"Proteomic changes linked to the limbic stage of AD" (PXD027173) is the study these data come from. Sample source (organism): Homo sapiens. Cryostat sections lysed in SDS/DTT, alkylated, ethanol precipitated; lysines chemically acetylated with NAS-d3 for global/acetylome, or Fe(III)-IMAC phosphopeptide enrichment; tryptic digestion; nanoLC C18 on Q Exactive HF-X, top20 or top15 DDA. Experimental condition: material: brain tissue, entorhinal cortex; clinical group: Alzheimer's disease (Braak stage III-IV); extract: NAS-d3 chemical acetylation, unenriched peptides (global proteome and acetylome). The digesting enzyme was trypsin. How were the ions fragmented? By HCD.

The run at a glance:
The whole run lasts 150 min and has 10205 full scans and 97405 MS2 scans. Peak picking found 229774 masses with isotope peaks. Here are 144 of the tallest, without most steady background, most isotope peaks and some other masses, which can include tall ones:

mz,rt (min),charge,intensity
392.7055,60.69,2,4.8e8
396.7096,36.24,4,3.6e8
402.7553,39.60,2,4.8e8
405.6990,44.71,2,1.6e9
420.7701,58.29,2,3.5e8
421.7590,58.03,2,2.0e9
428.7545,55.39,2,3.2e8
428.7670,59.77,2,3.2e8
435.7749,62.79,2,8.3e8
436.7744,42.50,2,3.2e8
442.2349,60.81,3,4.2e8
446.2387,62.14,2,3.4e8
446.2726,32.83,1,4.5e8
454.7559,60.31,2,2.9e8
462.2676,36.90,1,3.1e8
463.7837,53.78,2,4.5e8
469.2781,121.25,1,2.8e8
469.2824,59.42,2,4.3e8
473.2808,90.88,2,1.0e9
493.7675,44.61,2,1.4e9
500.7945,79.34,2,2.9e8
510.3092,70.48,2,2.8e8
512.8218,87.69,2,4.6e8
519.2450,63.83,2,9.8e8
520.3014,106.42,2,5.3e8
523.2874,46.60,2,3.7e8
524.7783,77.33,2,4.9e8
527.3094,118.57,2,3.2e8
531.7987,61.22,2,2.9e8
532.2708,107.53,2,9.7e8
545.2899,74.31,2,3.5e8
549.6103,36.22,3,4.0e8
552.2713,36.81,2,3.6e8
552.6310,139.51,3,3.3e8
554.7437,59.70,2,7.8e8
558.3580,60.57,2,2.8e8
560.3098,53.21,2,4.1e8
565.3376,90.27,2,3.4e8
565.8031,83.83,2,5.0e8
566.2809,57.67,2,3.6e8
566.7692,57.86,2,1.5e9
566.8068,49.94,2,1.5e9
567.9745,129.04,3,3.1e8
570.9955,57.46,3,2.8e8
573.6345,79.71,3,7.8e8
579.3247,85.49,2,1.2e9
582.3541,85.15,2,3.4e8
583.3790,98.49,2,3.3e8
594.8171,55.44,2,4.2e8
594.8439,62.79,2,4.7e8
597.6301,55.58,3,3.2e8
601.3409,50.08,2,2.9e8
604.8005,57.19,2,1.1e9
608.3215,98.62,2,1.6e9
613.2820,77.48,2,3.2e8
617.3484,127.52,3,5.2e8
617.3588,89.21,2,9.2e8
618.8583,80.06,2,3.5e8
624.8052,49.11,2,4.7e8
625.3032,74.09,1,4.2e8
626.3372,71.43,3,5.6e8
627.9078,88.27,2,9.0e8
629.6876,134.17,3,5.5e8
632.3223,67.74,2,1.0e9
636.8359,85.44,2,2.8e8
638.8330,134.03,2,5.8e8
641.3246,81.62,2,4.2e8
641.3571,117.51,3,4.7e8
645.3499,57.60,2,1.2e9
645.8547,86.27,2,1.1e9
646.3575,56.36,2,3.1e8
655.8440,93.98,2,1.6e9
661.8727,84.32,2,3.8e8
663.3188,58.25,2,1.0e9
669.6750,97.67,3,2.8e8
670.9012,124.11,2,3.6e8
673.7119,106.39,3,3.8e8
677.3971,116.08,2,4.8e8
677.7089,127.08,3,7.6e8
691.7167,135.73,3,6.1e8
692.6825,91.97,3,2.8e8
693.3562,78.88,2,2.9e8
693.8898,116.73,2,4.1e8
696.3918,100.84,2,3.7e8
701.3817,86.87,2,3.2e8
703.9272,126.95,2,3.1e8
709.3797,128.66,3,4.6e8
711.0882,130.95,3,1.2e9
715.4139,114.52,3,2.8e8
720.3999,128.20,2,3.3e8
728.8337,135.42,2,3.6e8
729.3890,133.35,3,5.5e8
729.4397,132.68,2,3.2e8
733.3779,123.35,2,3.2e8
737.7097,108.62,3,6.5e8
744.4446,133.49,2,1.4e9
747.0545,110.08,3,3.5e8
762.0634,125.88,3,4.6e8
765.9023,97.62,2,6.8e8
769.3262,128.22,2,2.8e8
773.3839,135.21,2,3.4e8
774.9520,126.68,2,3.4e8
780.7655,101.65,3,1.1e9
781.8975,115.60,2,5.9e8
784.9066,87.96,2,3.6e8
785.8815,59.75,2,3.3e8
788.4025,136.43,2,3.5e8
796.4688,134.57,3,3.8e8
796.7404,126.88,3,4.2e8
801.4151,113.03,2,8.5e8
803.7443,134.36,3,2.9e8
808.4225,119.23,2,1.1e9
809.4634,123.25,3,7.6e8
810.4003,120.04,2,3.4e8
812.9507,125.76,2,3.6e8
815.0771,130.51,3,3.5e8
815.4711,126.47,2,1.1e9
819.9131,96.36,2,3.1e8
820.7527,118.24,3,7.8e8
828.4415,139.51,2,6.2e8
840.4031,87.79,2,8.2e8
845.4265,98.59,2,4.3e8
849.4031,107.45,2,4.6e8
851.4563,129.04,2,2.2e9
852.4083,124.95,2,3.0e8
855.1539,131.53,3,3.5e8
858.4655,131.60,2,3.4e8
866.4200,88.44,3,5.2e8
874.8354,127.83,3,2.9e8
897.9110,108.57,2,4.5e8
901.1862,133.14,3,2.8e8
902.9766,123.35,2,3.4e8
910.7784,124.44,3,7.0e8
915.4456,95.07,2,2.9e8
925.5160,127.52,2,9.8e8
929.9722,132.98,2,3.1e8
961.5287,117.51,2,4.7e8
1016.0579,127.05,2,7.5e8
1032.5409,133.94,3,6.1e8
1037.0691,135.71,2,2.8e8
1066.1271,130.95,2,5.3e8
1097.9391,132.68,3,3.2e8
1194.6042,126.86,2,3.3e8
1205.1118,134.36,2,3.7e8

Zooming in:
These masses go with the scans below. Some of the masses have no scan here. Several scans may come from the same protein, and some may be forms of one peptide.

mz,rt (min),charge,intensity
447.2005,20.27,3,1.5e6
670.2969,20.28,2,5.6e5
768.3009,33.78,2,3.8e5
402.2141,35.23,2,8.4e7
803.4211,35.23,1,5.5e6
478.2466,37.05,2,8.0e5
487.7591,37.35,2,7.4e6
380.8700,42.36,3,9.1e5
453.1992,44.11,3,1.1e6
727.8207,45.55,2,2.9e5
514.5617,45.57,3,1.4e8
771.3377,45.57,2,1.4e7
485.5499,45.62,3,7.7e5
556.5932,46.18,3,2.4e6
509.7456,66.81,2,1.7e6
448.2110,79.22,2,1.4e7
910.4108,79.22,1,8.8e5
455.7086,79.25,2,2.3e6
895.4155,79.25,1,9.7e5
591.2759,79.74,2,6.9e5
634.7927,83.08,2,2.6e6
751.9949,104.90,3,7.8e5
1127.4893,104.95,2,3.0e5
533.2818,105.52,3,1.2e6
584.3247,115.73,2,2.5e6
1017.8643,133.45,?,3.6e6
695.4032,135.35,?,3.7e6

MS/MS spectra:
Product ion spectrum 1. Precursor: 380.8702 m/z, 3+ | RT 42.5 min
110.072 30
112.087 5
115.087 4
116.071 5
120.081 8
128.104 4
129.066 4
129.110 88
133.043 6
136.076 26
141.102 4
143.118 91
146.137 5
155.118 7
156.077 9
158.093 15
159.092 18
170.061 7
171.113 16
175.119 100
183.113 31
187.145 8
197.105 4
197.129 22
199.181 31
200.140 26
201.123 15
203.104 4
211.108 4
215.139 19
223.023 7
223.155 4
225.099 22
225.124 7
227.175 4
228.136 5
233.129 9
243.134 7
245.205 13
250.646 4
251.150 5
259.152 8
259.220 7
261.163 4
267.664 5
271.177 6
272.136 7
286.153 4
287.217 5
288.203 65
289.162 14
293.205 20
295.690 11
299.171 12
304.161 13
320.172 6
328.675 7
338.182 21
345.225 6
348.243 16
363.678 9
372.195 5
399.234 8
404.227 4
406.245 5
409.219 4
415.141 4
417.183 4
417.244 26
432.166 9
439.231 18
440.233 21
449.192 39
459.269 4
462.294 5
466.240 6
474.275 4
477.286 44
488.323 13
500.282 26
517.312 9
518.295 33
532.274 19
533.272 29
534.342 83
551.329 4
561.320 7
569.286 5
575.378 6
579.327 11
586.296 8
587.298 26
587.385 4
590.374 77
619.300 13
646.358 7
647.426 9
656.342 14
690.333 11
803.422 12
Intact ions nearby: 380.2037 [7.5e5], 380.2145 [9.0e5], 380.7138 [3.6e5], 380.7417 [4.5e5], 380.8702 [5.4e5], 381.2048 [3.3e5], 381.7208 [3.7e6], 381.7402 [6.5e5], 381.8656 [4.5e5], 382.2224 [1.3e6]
Leading candidate: LSHIAGLC(cam)NR
Conf.: secure
From: Sodium/potassium-transporting ATPase subunit alpha-3 (ATP1A3, P13637)
Fragment matches: 110.072 = imm. H; 112.087 = imm. R-NH3; 133.043 = imm. C(cam); 158.093 = y1-NH3; 175.119 = y1; 183.113 = b2-H2O; 201.123 = b2; 225.099 = y3++; 272.136 = y2-NH3; 289.162 = y2; 320.172 = b3-H2O; 338.182 = b3; 409.219 = internal SHIA; 432.166 = y3-NH3; 449.192 = y3; 551.329 = a6; 561.320 = b6-H2O; 579.327 = b6; 619.300 = y5; 690.333 = y6; 803.422 = y7

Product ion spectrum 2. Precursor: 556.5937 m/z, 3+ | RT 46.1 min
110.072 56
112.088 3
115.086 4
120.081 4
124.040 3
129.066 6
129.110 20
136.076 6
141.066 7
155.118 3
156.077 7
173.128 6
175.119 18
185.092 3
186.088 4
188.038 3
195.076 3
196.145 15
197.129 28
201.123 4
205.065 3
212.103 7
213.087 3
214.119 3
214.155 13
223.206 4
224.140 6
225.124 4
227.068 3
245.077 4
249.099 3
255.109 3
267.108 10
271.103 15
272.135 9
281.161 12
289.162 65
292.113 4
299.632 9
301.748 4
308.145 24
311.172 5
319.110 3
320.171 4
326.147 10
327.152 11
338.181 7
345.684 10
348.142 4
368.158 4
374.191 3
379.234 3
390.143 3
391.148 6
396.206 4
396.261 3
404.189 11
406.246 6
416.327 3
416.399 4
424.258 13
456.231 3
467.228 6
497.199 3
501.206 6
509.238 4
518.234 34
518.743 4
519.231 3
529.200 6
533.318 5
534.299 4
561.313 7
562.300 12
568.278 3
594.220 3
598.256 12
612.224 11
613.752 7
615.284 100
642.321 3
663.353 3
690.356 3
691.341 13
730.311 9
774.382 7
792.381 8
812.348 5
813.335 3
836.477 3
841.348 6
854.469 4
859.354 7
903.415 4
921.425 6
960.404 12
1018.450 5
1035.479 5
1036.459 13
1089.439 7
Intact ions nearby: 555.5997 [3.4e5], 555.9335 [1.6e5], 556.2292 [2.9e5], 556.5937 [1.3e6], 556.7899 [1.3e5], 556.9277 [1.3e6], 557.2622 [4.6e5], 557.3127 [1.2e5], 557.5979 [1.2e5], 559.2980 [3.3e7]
Leading candidate: QLSIHETEDPNDNR
Conf.: secure
From: Sodium/potassium-transporting ATPase subunit alpha-3 (ATP1A3, P13637)
Fragment matches: 110.072 = imm. H; 112.088 = imm. R-NH3; 173.128 = internal LS-CO; 175.119 = y1; 185.092 = internal DP-CO; 201.123 = internal LS; 212.103 = internal PN; 213.087 = internal DP; 214.155 = a2; 224.140 = b2-H2O; 225.124 = b2-NH3; 227.068 = internal ED-H2O; 245.077 = internal ED; 249.099 = internal HE-H2O; 267.108 = internal HE; 272.135 = y2-NH3; 281.161 = b5-H2O++; 289.162 = y2; 299.632 = y5-NH3++; 308.145 = y5++; 311.172 = b3-H2O; 320.171 = internal SIH-H2O; 338.181 = internal SIH; 345.684 = b6-H2O++; 368.158 = internal HET; 396.206 = b7-H2O++; 404.189 = y3; 424.258 = b4-H2O; 467.228 = internal SIHE; 497.199 = internal HETE; 501.206 = y4-NH3; 518.234 = y4; 561.313 = b5-H2O; 562.300 = b5-NH3; 598.256 = y5-NH3; 613.752 = y10++; 615.284 = y5; 690.356 = b6-H2O; 691.341 = b6-NH3; 730.311 = y6; 792.381 = b7-NH3; 841.348 = y7-H2O; 859.354 = y7; 921.425 = b8-NH3; 960.404 = y8; 1035.479 = b9-H2O; 1036.459 = b9-NH3; 1089.439 = y9

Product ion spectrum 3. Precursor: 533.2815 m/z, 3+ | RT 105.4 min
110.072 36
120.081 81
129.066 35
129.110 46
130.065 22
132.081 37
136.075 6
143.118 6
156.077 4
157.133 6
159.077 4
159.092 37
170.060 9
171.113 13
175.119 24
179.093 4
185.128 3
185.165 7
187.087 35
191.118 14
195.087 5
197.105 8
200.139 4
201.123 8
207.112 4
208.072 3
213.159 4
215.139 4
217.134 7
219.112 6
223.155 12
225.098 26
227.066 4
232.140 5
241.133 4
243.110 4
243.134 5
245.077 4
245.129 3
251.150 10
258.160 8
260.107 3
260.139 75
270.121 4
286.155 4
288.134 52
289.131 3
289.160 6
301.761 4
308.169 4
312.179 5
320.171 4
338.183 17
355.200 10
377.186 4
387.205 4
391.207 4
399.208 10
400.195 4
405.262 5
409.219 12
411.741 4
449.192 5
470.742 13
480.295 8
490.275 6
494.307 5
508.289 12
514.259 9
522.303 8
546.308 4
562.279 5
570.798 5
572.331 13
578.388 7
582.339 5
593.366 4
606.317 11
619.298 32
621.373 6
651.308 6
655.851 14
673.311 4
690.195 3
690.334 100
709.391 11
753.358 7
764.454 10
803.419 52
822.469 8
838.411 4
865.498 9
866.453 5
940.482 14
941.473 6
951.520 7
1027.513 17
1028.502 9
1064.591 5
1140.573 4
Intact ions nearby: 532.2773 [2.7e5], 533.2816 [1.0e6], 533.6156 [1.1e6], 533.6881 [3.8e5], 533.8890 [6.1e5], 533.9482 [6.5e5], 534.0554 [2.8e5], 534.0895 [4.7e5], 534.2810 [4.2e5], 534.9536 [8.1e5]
Relative to scan 1, the neutral mass is about 457.23 Da heavier. The peaks in common include scan 1's y1, y2, y3, y3++, y5, y6 and y7.
Leading candidate: TWVALSHIAGLC(cam)NR
Conf.: secure
From: Sodium/potassium-transporting ATPase subunit alpha-3 (ATP1A3, P13637)
Fragment matches: 110.072 = imm. H; 129.066 = internal AG; 143.118 = internal VA-CO; 157.133 = internal AL-CO; 159.092 = imm. W; 171.113 = internal VA; 175.119 = y1; 185.128 = internal AL; 201.123 = internal LS; 223.155 = internal HI-CO; 225.098 = y3++; 251.150 = internal HI; 258.160 = internal WV-CO; 260.139 = a2; 270.121 = b2-H2O; 286.155 = internal WV; 288.134 = b2; 289.160 = y2; 320.171 = internal LSH-H2O; 338.183 = internal LSH; 387.205 = b3; 409.219 = internal ALSH; 449.192 = y3; 470.742 = y8++; 490.275 = b9++; 514.259 = y9++; 562.279 = y4; 570.798 = y10++; 606.317 = y11++; 619.298 = y5; 655.851 = y12++; 673.311 = y6-NH3; 690.334 = y6; 803.419 = y7; 940.482 = y8; 1027.513 = y9; 1140.573 = y10

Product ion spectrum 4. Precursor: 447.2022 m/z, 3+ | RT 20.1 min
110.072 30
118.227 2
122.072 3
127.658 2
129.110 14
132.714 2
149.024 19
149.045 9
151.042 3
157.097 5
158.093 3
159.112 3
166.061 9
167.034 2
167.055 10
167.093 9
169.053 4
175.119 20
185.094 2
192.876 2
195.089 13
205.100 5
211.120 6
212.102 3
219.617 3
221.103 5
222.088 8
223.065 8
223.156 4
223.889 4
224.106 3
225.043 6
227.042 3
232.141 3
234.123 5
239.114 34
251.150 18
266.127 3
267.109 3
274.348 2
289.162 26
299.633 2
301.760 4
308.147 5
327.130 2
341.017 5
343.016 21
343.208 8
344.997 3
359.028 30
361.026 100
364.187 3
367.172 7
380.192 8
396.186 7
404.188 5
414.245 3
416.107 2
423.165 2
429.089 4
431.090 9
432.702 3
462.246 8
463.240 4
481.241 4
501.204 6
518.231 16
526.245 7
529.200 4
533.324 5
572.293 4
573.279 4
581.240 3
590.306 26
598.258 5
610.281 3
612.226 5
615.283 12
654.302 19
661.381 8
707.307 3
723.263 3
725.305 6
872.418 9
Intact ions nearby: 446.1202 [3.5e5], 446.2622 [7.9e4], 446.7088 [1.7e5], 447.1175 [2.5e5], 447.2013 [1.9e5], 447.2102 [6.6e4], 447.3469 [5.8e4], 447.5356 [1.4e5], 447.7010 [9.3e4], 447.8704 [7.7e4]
Against scan 2, this peptide measures about 328.17 Da lighter. The peaks in common include scan 2's y1, y2, y3, y4, y5 and y5++.
Leading candidate: IHETEDPNDNR
Conf.: secure
From: Sodium/potassium-transporting ATPase subunit alpha-3 (ATP1A3, P13637)
Fragment matches: 110.072 = imm. H; 158.093 = y1-NH3; 175.119 = y1; 223.156 = a2; 251.150 = b2; 289.162 = y2; 299.633 = y5-NH3++; 308.147 = y5++; 327.130 = internal DPN; 380.192 = b3; 404.188 = y3; 481.241 = b4; 501.204 = y4-NH3; 518.231 = y4; 598.258 = y5-NH3; 610.281 = b5; 615.283 = y5; 725.305 = b6

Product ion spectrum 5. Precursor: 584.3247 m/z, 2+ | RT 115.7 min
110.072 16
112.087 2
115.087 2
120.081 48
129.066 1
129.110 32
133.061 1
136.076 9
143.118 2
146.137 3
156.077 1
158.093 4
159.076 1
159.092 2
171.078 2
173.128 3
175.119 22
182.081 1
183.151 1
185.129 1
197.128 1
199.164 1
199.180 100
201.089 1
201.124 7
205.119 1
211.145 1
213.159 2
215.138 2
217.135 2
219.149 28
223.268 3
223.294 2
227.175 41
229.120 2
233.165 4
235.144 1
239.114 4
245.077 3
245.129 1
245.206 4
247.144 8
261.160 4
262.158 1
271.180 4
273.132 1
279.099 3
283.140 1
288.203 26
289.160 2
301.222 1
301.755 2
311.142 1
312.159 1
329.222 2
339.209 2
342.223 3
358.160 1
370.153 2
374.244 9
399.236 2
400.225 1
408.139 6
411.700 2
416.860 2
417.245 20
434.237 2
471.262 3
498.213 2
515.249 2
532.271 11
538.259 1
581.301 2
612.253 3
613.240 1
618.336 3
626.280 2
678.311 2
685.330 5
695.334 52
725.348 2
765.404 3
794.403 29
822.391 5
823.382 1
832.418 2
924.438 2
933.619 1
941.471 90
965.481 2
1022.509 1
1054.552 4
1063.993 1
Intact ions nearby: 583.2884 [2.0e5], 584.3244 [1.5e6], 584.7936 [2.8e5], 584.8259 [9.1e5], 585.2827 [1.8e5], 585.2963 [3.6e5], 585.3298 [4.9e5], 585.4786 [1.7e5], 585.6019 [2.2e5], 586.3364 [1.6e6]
Leading candidate: LIFVYDEIR
Conf.: secure
From: Sodium/potassium-transporting ATPase subunit alpha-3 (ATP1A3, P13637) (or a close relative)
Fragment matches: 112.087 = imm. R-NH3; 120.081 = imm. F; 136.076 = imm. Y; 158.093 = y1-NH3; 175.119 = y1; 199.180 = a2; 219.149 = internal FV-CO; 227.175 = b2; 233.165 = internal IF-CO; 245.077 = internal DE; 247.144 = internal FV; 261.160 = internal IF; 271.180 = y2-NH3; 279.099 = internal YD; 288.203 = y2; 358.160 = internal DEI; 374.244 = b3; 399.236 = y3-H2O; 408.139 = internal YDE; 417.245 = y3; 515.249 = y4-NH3; 532.271 = y4; 678.311 = y5-NH3; 695.334 = y5; 794.403 = y6; 924.438 = y7-NH3; 941.471 = y7; 1054.552 = y8

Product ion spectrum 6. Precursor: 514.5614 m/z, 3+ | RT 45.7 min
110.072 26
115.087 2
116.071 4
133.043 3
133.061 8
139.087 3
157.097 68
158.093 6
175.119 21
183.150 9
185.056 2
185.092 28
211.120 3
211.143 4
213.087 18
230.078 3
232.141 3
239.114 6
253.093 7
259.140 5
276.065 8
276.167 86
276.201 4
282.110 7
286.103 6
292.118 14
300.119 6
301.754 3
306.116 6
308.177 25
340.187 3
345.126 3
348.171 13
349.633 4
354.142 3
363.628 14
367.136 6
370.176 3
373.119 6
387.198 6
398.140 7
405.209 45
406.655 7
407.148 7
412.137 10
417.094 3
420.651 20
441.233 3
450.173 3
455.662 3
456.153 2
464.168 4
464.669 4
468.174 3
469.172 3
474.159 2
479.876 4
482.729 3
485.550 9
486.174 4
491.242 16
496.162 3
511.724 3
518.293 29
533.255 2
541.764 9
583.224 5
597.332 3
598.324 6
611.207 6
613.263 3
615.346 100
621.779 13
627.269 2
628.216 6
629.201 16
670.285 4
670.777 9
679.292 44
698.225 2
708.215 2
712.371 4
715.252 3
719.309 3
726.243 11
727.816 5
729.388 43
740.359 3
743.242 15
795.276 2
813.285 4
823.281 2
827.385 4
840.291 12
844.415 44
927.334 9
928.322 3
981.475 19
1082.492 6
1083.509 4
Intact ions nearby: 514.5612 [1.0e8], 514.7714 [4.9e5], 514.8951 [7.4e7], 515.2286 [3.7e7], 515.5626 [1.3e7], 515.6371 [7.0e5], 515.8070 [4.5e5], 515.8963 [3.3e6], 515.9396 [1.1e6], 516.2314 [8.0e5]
Leading candidate: SPDC(cam)THDNPLETR
Conf.: secure
From: Sodium/potassium-transporting ATPase subunit alpha-3 (ATP1A3, P13637)
Fragment matches: 110.072 = imm. H; 133.043 = imm. C(cam); 157.097 = a2; 158.093 = y1-NH3; 175.119 = y1; 183.150 = internal PL-CO; 185.092 = b2; 211.120 = internal TH-CO; 211.143 = internal PL; 213.087 = internal PD; 230.078 = internal DN; 239.114 = internal TH; 253.093 = internal HD; 259.140 = y2-NH3; 276.065 = internal DC(cam); 276.167 = y2; 282.110 = b3-H2O; 300.119 = b3; 308.177 = y5++; 340.187 = internal PLE; 349.633 = b6++; 354.142 = internal THD; 367.136 = internal HDN; 373.119 = internal PDC(cam); 387.198 = y3-H2O; 398.140 = b7-H2O++; 405.209 = y3; 407.148 = b7++; 441.233 = internal PLET; 464.168 = b8++; 464.669 = b8++ 13C; 482.729 = y8-NH3++; 485.550 = y12+++; 491.242 = y8++; 518.293 = y4; 533.255 = y9-NH3++; 541.764 = y9++; 597.332 = y5-H2O; 598.324 = y5-NH3; 613.263 = y10-NH3++; 615.346 = y5; 621.779 = y10++; 670.285 = y11-H2O++; 670.777 = y11-NH3++; 679.292 = y11++; 719.309 = y12-NH3++; 727.816 = y12++; 729.388 = y6; 795.276 = b7-H2O; 813.285 = b7; 827.385 = y7-NH3; 844.415 = y7; 927.334 = b8; 981.475 = y8

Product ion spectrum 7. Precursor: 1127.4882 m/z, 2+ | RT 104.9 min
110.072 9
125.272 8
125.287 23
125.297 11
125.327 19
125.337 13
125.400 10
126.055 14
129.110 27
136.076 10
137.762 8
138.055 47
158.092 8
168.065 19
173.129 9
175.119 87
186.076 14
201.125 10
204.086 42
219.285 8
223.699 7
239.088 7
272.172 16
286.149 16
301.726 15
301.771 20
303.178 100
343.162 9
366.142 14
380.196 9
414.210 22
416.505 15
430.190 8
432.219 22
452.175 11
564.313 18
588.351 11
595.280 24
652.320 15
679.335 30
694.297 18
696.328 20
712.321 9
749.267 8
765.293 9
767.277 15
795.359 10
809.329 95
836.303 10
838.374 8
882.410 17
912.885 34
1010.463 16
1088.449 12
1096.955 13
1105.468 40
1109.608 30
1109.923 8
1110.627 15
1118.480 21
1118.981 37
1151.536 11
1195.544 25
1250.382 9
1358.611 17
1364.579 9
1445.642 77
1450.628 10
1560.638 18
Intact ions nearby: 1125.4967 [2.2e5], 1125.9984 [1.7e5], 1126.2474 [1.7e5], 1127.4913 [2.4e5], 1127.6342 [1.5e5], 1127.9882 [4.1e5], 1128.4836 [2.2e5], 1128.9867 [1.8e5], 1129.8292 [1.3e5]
Leading candidate: TVNDLEDSYGQQWTYEQR plus a sodium ion in place of a proton (+21.982 Da), site not determined
Conf.: probable
From: Sodium/potassium-transporting ATPase subunit alpha-3 (ATP1A3, P13637)
Fragment matches: 136.076 = imm. Y; 158.092 = y1-NH3; 173.129 = a2; 175.119 = y1; 201.125 = b2; 286.149 = y2-NH3; 303.178 = y2; 414.210 = y3-H2O; 432.219 = y3; 452.175 = b4; 595.280 = y4; 694.297 = b6; 696.328 = y5; 809.329 = b7; 882.410 = y6; 1010.463 = y7; 1118.480 = precursor-H2O++; 1118.981 = precursor-NH3++; 1195.544 = y9; 1358.611 = y10; 1445.642 = y11

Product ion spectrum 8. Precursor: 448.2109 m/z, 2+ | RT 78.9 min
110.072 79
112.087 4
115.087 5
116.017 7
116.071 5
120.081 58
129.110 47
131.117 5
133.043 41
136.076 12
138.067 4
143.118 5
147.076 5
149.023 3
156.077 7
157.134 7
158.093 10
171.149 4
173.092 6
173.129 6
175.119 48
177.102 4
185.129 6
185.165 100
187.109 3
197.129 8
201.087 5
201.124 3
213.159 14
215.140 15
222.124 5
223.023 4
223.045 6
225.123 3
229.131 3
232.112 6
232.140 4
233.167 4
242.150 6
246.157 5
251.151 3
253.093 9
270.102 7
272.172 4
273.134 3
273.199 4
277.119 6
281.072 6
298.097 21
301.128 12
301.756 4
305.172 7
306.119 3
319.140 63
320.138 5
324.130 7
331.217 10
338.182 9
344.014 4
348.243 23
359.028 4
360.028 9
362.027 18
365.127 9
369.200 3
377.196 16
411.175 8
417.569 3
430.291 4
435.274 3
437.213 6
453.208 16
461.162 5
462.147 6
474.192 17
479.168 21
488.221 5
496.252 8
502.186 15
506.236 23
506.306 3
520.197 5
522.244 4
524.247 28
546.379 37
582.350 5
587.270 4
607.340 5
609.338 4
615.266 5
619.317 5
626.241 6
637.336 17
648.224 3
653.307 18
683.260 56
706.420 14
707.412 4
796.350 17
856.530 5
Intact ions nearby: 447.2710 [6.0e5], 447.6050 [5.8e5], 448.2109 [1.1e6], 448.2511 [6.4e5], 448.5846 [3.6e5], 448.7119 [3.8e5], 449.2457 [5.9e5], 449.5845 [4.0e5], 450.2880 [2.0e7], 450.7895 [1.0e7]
Leading candidate: VLGFC(cam)HY
Conf.: secure
From: Sodium/potassium-transporting ATPase subunit alpha-3 (ATP1A3, P13637)
Fragment matches: 110.072 = imm. H; 120.081 = imm. F; 133.043 = imm. C(cam); 136.076 = imm. Y; 185.165 = a2; 213.159 = b2; 301.128 = y2-H2O; 319.140 = y2; 365.127 = internal GFC(cam); 461.162 = y3-H2O; 479.168 = y3; 502.186 = internal GFC(cam)H; 626.241 = y4; 683.260 = y5; 796.350 = y6

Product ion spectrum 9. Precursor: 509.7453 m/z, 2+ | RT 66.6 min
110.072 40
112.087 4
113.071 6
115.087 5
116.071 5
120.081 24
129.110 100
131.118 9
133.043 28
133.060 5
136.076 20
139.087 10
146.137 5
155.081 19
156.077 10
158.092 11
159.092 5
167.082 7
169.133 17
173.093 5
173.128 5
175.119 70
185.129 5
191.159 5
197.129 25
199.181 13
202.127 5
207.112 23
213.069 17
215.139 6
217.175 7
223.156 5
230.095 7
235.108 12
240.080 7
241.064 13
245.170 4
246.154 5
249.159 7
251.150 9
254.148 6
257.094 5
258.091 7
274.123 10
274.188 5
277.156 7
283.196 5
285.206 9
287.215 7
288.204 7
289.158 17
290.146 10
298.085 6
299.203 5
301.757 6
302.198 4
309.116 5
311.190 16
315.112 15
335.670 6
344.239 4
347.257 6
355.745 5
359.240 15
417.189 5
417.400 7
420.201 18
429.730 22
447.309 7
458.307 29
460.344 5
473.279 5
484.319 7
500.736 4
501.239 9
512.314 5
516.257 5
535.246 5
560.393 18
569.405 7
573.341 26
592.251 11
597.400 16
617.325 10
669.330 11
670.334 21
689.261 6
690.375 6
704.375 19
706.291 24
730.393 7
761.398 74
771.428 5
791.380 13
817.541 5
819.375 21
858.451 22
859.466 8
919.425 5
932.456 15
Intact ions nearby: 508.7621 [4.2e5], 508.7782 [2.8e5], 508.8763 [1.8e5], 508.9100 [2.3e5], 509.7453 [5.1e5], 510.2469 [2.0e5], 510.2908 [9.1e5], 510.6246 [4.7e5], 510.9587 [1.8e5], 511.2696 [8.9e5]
Leading candidate: C(cam)PGMDVALR
Conf.: secure
From: Sodium/potassium-transporting ATPase subunit alpha-3 (ATP1A3, P13637)
Fragment matches: 112.087 = imm. R-NH3; 133.043 = a1; 158.092 = y1-NH3; 175.119 = y1; 230.095 = a2; 240.080 = b2-H2O; 258.091 = b2; 288.204 = y2; 315.112 = b3; 359.240 = y3; 429.730 = y8++; 458.307 = y4; 500.736 = precursor-H2O++; 573.341 = y5; 704.375 = y6; 761.398 = y7; 858.451 = y8

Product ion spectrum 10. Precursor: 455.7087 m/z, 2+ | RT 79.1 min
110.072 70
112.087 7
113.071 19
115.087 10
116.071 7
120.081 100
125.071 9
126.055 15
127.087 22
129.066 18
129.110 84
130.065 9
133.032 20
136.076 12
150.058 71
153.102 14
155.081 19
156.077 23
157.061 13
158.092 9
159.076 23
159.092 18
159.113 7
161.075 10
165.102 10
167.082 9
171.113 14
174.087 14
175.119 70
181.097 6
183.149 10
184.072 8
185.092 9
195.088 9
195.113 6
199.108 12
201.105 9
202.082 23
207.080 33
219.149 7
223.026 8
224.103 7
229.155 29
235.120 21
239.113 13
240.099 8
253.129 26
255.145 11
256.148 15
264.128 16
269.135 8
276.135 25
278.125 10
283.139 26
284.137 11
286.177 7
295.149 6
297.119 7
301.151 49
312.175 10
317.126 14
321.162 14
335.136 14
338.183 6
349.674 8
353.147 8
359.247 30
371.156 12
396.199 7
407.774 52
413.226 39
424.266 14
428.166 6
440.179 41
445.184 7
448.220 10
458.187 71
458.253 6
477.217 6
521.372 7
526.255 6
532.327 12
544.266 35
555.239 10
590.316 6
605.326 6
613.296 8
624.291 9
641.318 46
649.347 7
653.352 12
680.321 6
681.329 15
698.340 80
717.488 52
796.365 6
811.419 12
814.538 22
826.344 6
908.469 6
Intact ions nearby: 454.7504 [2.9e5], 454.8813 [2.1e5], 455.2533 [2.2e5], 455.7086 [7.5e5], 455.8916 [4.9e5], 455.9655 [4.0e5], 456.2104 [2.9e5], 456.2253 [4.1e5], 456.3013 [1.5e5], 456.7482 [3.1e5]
Leading candidate: NSVFQQGM
Conf.: secure
From: Sodium/potassium-transporting ATPase subunit alpha-3 (ATP1A3, P13637) (or a close relative)
Fragment matches: 120.081 = imm. F; 150.058 = y1; 174.087 = a2; 184.072 = b2-H2O; 202.082 = b2; 207.080 = y2; 283.139 = b3-H2O; 301.151 = b3; 317.126 = y3-H2O; 335.136 = y3; 445.184 = y4-H2O; 448.220 = b4; 796.365 = y7

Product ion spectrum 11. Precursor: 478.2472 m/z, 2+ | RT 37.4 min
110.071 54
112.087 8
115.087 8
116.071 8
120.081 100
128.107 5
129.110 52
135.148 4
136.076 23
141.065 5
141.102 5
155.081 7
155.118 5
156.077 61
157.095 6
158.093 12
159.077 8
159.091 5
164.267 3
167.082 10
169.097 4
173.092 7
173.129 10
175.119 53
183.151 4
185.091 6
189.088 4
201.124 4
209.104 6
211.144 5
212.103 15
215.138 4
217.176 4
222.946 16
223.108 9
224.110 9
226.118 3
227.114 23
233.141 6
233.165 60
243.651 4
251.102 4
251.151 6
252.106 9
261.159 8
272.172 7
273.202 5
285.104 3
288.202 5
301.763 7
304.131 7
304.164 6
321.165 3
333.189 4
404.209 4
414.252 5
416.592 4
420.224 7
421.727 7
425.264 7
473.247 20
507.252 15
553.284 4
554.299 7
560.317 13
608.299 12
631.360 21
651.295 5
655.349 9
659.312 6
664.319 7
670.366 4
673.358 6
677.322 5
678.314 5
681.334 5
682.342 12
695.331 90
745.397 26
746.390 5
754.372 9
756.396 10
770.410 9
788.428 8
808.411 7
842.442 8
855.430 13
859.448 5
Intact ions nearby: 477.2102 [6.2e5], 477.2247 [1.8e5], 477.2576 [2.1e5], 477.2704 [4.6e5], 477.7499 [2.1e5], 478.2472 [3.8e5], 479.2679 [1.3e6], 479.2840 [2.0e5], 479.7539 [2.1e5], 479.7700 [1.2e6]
Leading candidate: FLSTSSTGR
Conf.: secure
From: Voltage-dependent calcium channel beta subunit-associated regulatory protein (CBARP, Q8N350)
Fragment matches: 112.087 = imm. R-NH3; 120.081 = imm. F; 158.093 = y1-NH3; 175.119 = y1; 233.165 = a2; 261.159 = b2; 333.189 = y3; 420.224 = y4; 507.252 = y5; 608.299 = y6; 677.322 = y7-H2O; 695.331 = y7; 808.411 = y8

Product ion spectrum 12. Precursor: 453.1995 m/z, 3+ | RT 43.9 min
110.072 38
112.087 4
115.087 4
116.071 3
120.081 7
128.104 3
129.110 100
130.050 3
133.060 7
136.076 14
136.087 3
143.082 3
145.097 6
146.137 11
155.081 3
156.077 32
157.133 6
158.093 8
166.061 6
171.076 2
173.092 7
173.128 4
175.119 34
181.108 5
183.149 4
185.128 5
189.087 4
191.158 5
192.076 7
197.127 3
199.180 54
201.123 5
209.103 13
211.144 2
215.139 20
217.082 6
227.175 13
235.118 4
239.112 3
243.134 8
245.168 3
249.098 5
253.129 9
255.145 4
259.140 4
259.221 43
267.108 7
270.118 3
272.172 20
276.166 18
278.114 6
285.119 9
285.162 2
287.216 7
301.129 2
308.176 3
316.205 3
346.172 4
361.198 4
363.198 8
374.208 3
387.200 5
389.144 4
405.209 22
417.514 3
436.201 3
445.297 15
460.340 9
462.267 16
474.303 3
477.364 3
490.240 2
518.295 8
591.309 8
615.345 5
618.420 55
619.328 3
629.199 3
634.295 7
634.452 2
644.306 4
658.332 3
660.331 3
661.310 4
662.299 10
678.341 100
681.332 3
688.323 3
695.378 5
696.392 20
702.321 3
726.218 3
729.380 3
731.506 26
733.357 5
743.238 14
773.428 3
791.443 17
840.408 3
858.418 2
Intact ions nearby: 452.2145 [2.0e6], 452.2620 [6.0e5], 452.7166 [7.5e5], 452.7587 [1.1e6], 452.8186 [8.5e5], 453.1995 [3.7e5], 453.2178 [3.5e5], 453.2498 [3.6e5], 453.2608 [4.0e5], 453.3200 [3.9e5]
Against scan 6, the neutral mass is about 184.09 Da lighter. Shared peaks include that scan's y1, y2, y3, y4, y5, y5++ and y6. Moved by the same mass: that scan's b7 to 629.199 (b5 here), b8 to 743.238 (b6 here).
Leading candidate: DC(cam)THDNPLETR
Conf.: secure
From: Sodium/potassium-transporting ATPase subunit alpha-3 (ATP1A3, P13637)
Fragment matches: 110.072 = imm. H; 112.087 = imm. R-NH3; 158.093 = y1-NH3; 175.119 = y1; 259.140 = y2-NH3; 276.166 = y2; 308.176 = y5++; 387.200 = y3-H2O; 405.209 = y3; 518.295 = y4; 615.345 = y5; 629.199 = b5; 726.218 = b6-NH3; 729.380 = y6; 743.238 = b6

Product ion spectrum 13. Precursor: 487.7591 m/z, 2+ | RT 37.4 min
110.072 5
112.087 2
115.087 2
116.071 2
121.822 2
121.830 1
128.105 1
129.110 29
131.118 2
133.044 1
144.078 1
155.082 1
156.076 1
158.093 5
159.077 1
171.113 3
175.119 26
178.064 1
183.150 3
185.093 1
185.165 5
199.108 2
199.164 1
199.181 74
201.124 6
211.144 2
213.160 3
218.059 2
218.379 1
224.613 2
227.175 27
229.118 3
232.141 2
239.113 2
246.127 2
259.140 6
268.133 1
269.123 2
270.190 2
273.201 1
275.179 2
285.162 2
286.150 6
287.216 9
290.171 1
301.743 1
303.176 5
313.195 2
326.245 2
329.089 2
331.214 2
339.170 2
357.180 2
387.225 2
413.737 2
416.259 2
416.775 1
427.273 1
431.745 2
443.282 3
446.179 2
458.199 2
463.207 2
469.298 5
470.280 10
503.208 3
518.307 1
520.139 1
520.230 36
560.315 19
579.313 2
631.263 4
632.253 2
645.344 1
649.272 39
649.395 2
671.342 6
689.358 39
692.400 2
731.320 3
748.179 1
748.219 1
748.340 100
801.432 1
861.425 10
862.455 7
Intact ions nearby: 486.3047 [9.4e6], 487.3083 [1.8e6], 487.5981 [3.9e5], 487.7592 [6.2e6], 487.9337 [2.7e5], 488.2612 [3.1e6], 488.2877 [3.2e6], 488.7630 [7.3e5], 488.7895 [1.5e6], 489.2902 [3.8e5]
Leading candidate: IIVEGC(cam)QR
Conf.: secure
From: Sodium/potassium-transporting ATPase subunit alpha-3 (ATP1A3, P13637) (or a close relative)
Fragment matches: 112.087 = imm. R-NH3; 133.044 = imm. C(cam); 158.093 = y1-NH3; 175.119 = y1; 185.165 = internal IV-CO; 199.181 = a2; 201.124 = internal VE-CO; 213.160 = internal IV; 218.059 = internal GC(cam); 227.175 = b2; 229.118 = internal VE; 286.150 = y2-NH3; 303.176 = y2; 326.245 = b3; 446.179 = y3-NH3; 463.207 = y3; 503.208 = y4-NH3; 520.230 = y4; 631.263 = y5-H2O; 649.272 = y5; 731.320 = y6-NH3; 748.340 = y6; 861.425 = y7

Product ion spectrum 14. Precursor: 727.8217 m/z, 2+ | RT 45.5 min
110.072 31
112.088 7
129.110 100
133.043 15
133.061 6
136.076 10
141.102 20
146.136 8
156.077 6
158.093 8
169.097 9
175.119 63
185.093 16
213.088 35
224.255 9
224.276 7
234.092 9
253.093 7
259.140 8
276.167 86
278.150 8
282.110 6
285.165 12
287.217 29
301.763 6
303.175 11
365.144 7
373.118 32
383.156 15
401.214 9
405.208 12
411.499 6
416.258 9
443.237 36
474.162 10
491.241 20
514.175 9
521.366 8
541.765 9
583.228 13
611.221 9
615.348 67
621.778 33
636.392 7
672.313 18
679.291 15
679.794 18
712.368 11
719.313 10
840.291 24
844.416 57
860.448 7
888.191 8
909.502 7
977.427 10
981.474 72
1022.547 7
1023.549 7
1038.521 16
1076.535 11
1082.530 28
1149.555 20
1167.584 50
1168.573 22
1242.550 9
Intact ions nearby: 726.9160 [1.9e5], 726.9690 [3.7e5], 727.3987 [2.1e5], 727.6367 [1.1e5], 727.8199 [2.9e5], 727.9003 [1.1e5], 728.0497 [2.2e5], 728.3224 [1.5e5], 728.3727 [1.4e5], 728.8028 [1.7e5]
Against scan 6, this peptide measures about 87.03 Da lighter. The two peak together, so the shorter may have broken off the longer in the ion source. Recurring here: scan 6's y3, y5, y7, y8, y8++, y9++, y10++ and y11++. Moved by the same mass: that scan's b3 to 213.088 (b2 here), b8 to 840.291 (b7 here).
Leading candidate: PDC(cam)THDNPLETR
Conf.: secure
From: Sodium/potassium-transporting ATPase subunit alpha-3 (ATP1A3, P13637)
Fragment matches: 110.072 = imm. H; 112.088 = imm. R-NH3; 133.043 = imm. C(cam); 158.093 = y1-NH3; 175.119 = y1; 185.093 = a2; 213.088 = b2; 253.093 = internal HD; 259.140 = y2-NH3; 276.167 = y2; 373.118 = b3; 405.208 = y3; 474.162 = b4; 491.241 = y8++; 514.175 = internal DC(cam)TH; 541.765 = y9++; 583.228 = a5; 611.221 = b5; 615.348 = y5; 621.778 = y10++; 679.291 = y11++; 679.794 = y11++ 13C; 712.368 = y6-NH3; 719.313 = precursor-NH3++; 840.291 = b7; 844.416 = y7; 981.474 = y8; 1082.530 = y9; 1242.550 = y10

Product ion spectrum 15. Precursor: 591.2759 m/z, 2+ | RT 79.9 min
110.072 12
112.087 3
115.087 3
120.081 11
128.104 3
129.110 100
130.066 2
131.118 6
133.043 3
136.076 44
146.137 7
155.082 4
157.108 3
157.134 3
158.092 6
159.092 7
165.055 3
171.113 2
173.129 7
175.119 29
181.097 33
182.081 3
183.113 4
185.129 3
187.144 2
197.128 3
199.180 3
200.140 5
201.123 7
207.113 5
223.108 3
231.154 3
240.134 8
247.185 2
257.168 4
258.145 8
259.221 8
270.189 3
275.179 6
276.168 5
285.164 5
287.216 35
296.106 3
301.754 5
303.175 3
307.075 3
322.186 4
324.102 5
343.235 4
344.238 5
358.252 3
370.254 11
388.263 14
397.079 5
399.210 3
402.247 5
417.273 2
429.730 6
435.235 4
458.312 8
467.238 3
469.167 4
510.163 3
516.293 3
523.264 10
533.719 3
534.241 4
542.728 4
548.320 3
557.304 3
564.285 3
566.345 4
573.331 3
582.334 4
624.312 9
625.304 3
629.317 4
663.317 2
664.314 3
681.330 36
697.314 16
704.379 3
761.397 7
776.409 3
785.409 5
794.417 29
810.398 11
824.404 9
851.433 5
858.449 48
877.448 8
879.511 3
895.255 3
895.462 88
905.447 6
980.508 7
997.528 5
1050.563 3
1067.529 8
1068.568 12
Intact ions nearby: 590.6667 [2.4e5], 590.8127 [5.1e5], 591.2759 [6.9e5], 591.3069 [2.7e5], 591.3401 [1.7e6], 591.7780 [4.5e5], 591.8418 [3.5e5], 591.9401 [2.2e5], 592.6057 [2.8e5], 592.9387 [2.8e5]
Relative to scan 9, the neutral mass is about 163.06 Da heavier. Shared peaks include scan 9's y1, y4, y5, y6, y7, y8 and y8++.
Leading candidate: YC(cam)PGMDVALR
Conf.: secure
From: Sodium/potassium-transporting ATPase subunit alpha-3 (ATP1A3, P13637)
Fragment matches: 112.087 = imm. R-NH3; 133.043 = imm. C(cam); 136.076 = imm. Y; 157.108 = y1-H2O; 158.092 = y1-NH3; 175.119 = y1; 296.106 = a2; 324.102 = b2; 429.730 = y8++; 458.312 = y4; 573.331 = y5; 704.379 = y6; 761.397 = y7; 858.449 = y8

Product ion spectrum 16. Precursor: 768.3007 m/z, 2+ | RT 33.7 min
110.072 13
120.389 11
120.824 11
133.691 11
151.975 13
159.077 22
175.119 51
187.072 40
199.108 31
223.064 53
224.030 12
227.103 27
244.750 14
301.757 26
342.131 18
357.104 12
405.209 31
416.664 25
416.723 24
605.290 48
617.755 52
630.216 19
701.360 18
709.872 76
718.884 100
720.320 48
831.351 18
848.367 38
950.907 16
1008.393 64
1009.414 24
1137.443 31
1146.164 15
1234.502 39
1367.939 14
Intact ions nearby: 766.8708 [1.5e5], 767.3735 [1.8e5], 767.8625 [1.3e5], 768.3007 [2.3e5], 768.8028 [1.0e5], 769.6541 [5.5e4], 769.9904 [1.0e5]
Leading candidate: GEDPEC(cam)QDAETER
Conf.: secure
From: Voltage-dependent calcium channel beta subunit-associated regulatory protein (CBARP, Q8N350)
Fragment matches: 159.077 = a2; 175.119 = y1; 187.072 = b2; 199.108 = internal PE-CO; 227.103 = internal PE; 342.131 = internal EDP; 405.209 = y3; 605.290 = y5; 617.755 = y10++; 630.216 = internal PEC(cam)QD; 720.320 = y6; 831.351 = y7-NH3; 848.367 = y7; 1137.443 = y9; 1234.502 = y10

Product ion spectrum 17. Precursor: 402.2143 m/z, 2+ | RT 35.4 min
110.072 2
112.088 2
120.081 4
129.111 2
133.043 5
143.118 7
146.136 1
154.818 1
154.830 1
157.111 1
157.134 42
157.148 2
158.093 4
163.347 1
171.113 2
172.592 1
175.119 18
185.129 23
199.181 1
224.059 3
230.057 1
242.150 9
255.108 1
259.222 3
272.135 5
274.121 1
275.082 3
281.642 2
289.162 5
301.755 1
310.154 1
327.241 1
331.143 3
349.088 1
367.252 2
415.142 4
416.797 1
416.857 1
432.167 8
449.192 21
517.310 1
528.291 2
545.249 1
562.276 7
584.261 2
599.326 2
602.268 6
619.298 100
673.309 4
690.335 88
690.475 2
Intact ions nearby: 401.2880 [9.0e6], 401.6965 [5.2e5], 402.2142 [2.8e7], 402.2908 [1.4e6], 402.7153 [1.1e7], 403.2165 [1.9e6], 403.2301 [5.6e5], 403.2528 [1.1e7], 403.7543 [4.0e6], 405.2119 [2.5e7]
Against scan 1, the neutral mass is about 337.17 Da lighter. Shared peaks include scan 1's y1, y2, y3, y5 and y6. Moved by the same mass: that scan's b6 to 242.150 (b3 here).
Leading candidate: IAGLC(cam)NR
Conf.: secure
From: Sodium/potassium-transporting ATPase subunit alpha-3 (ATP1A3, P13637) (or a close relative)
Fragment matches: 112.088 = imm. R-NH3; 133.043 = imm. C(cam); 143.118 = internal GL-CO; 157.134 = a2; 158.093 = y1-NH3; 171.113 = internal GL; 175.119 = y1; 185.129 = b2; 242.150 = b3; 272.135 = y2-NH3; 274.121 = internal LC(cam); 275.082 = internal C(cam)N; 281.642 = y4++; 289.162 = y2; 310.154 = y5++; 331.143 = internal GLC(cam); 432.167 = y3-NH3; 449.192 = y3; 545.249 = y4-NH3; 562.276 = y4; 602.268 = y5-NH3; 619.298 = y5; 673.309 = y6-NH3; 690.335 = y6

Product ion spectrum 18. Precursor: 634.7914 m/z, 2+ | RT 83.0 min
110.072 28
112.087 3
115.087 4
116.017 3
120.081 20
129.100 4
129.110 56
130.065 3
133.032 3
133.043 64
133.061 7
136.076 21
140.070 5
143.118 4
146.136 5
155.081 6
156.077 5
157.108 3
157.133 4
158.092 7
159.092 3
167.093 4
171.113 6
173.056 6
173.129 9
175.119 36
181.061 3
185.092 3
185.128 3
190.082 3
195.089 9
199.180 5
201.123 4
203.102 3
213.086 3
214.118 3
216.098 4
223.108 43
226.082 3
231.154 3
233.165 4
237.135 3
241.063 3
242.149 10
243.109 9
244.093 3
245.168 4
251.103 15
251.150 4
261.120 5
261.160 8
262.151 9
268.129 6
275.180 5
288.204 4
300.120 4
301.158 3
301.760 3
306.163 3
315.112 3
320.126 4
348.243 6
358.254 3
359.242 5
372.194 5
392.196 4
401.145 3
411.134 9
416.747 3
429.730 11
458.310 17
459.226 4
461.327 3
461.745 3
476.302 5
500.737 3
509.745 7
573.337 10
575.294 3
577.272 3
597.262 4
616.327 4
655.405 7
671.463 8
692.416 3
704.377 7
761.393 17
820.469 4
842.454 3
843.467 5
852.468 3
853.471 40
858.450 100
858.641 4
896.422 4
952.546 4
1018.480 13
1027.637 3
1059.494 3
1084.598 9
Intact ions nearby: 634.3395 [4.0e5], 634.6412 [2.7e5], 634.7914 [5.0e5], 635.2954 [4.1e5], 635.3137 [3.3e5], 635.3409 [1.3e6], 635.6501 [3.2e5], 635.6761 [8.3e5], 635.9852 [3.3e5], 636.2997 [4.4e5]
Against scan 15, the neutral mass is about 87.03 Da heavier. Shared peaks include scan 15's y1, y4, y5, y6, y7, y8 and y8++. Shifted by that mass: scan 15's b2 to 411.134 (b3 here).
Leading candidate: SYC(cam)PGMDVALR
Conf.: secure
From: Sodium/potassium-transporting ATPase subunit alpha-3 (ATP1A3, P13637)
Fragment matches: 112.087 = imm. R-NH3; 133.043 = imm. C(cam); 136.076 = imm. Y; 157.108 = y1-H2O; 158.092 = y1-NH3; 175.119 = y1; 223.108 = a2; 251.103 = b2; 288.204 = y2; 315.112 = internal C(cam)PG; 359.242 = y3; 372.194 = y7-H2O++; 411.134 = b3; 429.730 = y8++; 458.310 = y4; 500.737 = y9-H2O++; 509.745 = y9++; 573.337 = y5; 704.377 = y6; 761.393 = y7; 858.450 = y8; 1018.480 = y9

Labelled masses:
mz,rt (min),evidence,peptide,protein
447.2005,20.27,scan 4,IHETEDPNDNR,ATP1A3
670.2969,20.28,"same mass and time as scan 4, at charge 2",IHETEDPNDNR,ATP1A3
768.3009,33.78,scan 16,GEDPEC(cam)QDAETER,CBARP
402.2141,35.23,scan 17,IAGLC(cam)NR,ATP1A3 (or a close relative)
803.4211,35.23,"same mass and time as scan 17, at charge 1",IAGLC(cam)NR,ATP1A3 (or a close relative)
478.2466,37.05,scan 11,FLSTSSTGR,CBARP
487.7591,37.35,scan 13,IIVEGC(cam)QR,ATP1A3 (or a close relative)
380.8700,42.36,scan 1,LSHIAGLC(cam)NR,ATP1A3
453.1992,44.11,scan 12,DC(cam)THDNPLETR,ATP1A3
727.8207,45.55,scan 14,PDC(cam)THDNPLETR,ATP1A3
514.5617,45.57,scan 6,SPDC(cam)THDNPLETR,ATP1A3
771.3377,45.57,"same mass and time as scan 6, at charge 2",SPDC(cam)THDNPLETR,ATP1A3
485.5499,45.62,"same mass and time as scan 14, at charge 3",PDC(cam)THDNPLETR,ATP1A3
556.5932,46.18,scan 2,QLSIHETEDPNDNR,ATP1A3
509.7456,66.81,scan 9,C(cam)PGMDVALR,ATP1A3
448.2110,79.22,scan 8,VLGFC(cam)HY,ATP1A3
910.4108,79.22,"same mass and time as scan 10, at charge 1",NSVFQQGM,ATP1A3 (or a close relative)
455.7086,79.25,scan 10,NSVFQQGM,ATP1A3 (or a close relative)
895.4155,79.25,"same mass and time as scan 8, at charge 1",VLGFC(cam)HY,ATP1A3
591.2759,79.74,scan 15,YC(cam)PGMDVALR,ATP1A3
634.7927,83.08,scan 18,SYC(cam)PGMDVALR,ATP1A3
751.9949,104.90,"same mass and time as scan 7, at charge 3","TVNDLEDSYGQQWTYEQR and a sodium ion in place of a proton (+21.982 Da), position not fixed by the fragments",ATP1A3
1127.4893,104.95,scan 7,TVNDLEDSYGQQWTYEQR + a sodium ion in place of a proton (+21.982 Da) (site open),ATP1A3
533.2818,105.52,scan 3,TWVALSHIAGLC(cam)NR,ATP1A3
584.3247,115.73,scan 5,LIFVYDEIR,ATP1A3 (or a close relative)
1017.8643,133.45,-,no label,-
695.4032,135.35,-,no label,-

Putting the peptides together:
- Scans 1, 2, 3, 4, 5, 6, 7, 8, 9, 10, 12, 13, 14, 15, 17 and 18: 16 peptides of Sodium/potassium-transporting ATPase subunit alpha-3 (ATP1A3, P13637). These scans cover residues 218-230, 407-420, 479-492, 542-548, 690-697, 884-901, 932-939, 959-969 and 987-995 of its 1013 residues. 4 of the peptides could also come from a close relative.
- Scans 11 and 16: 2 peptides of Voltage-dependent calcium channel beta subunit-associated regulatory protein (CBARP, Q8N350). These scans cover residues 109-130 of its 705 residues.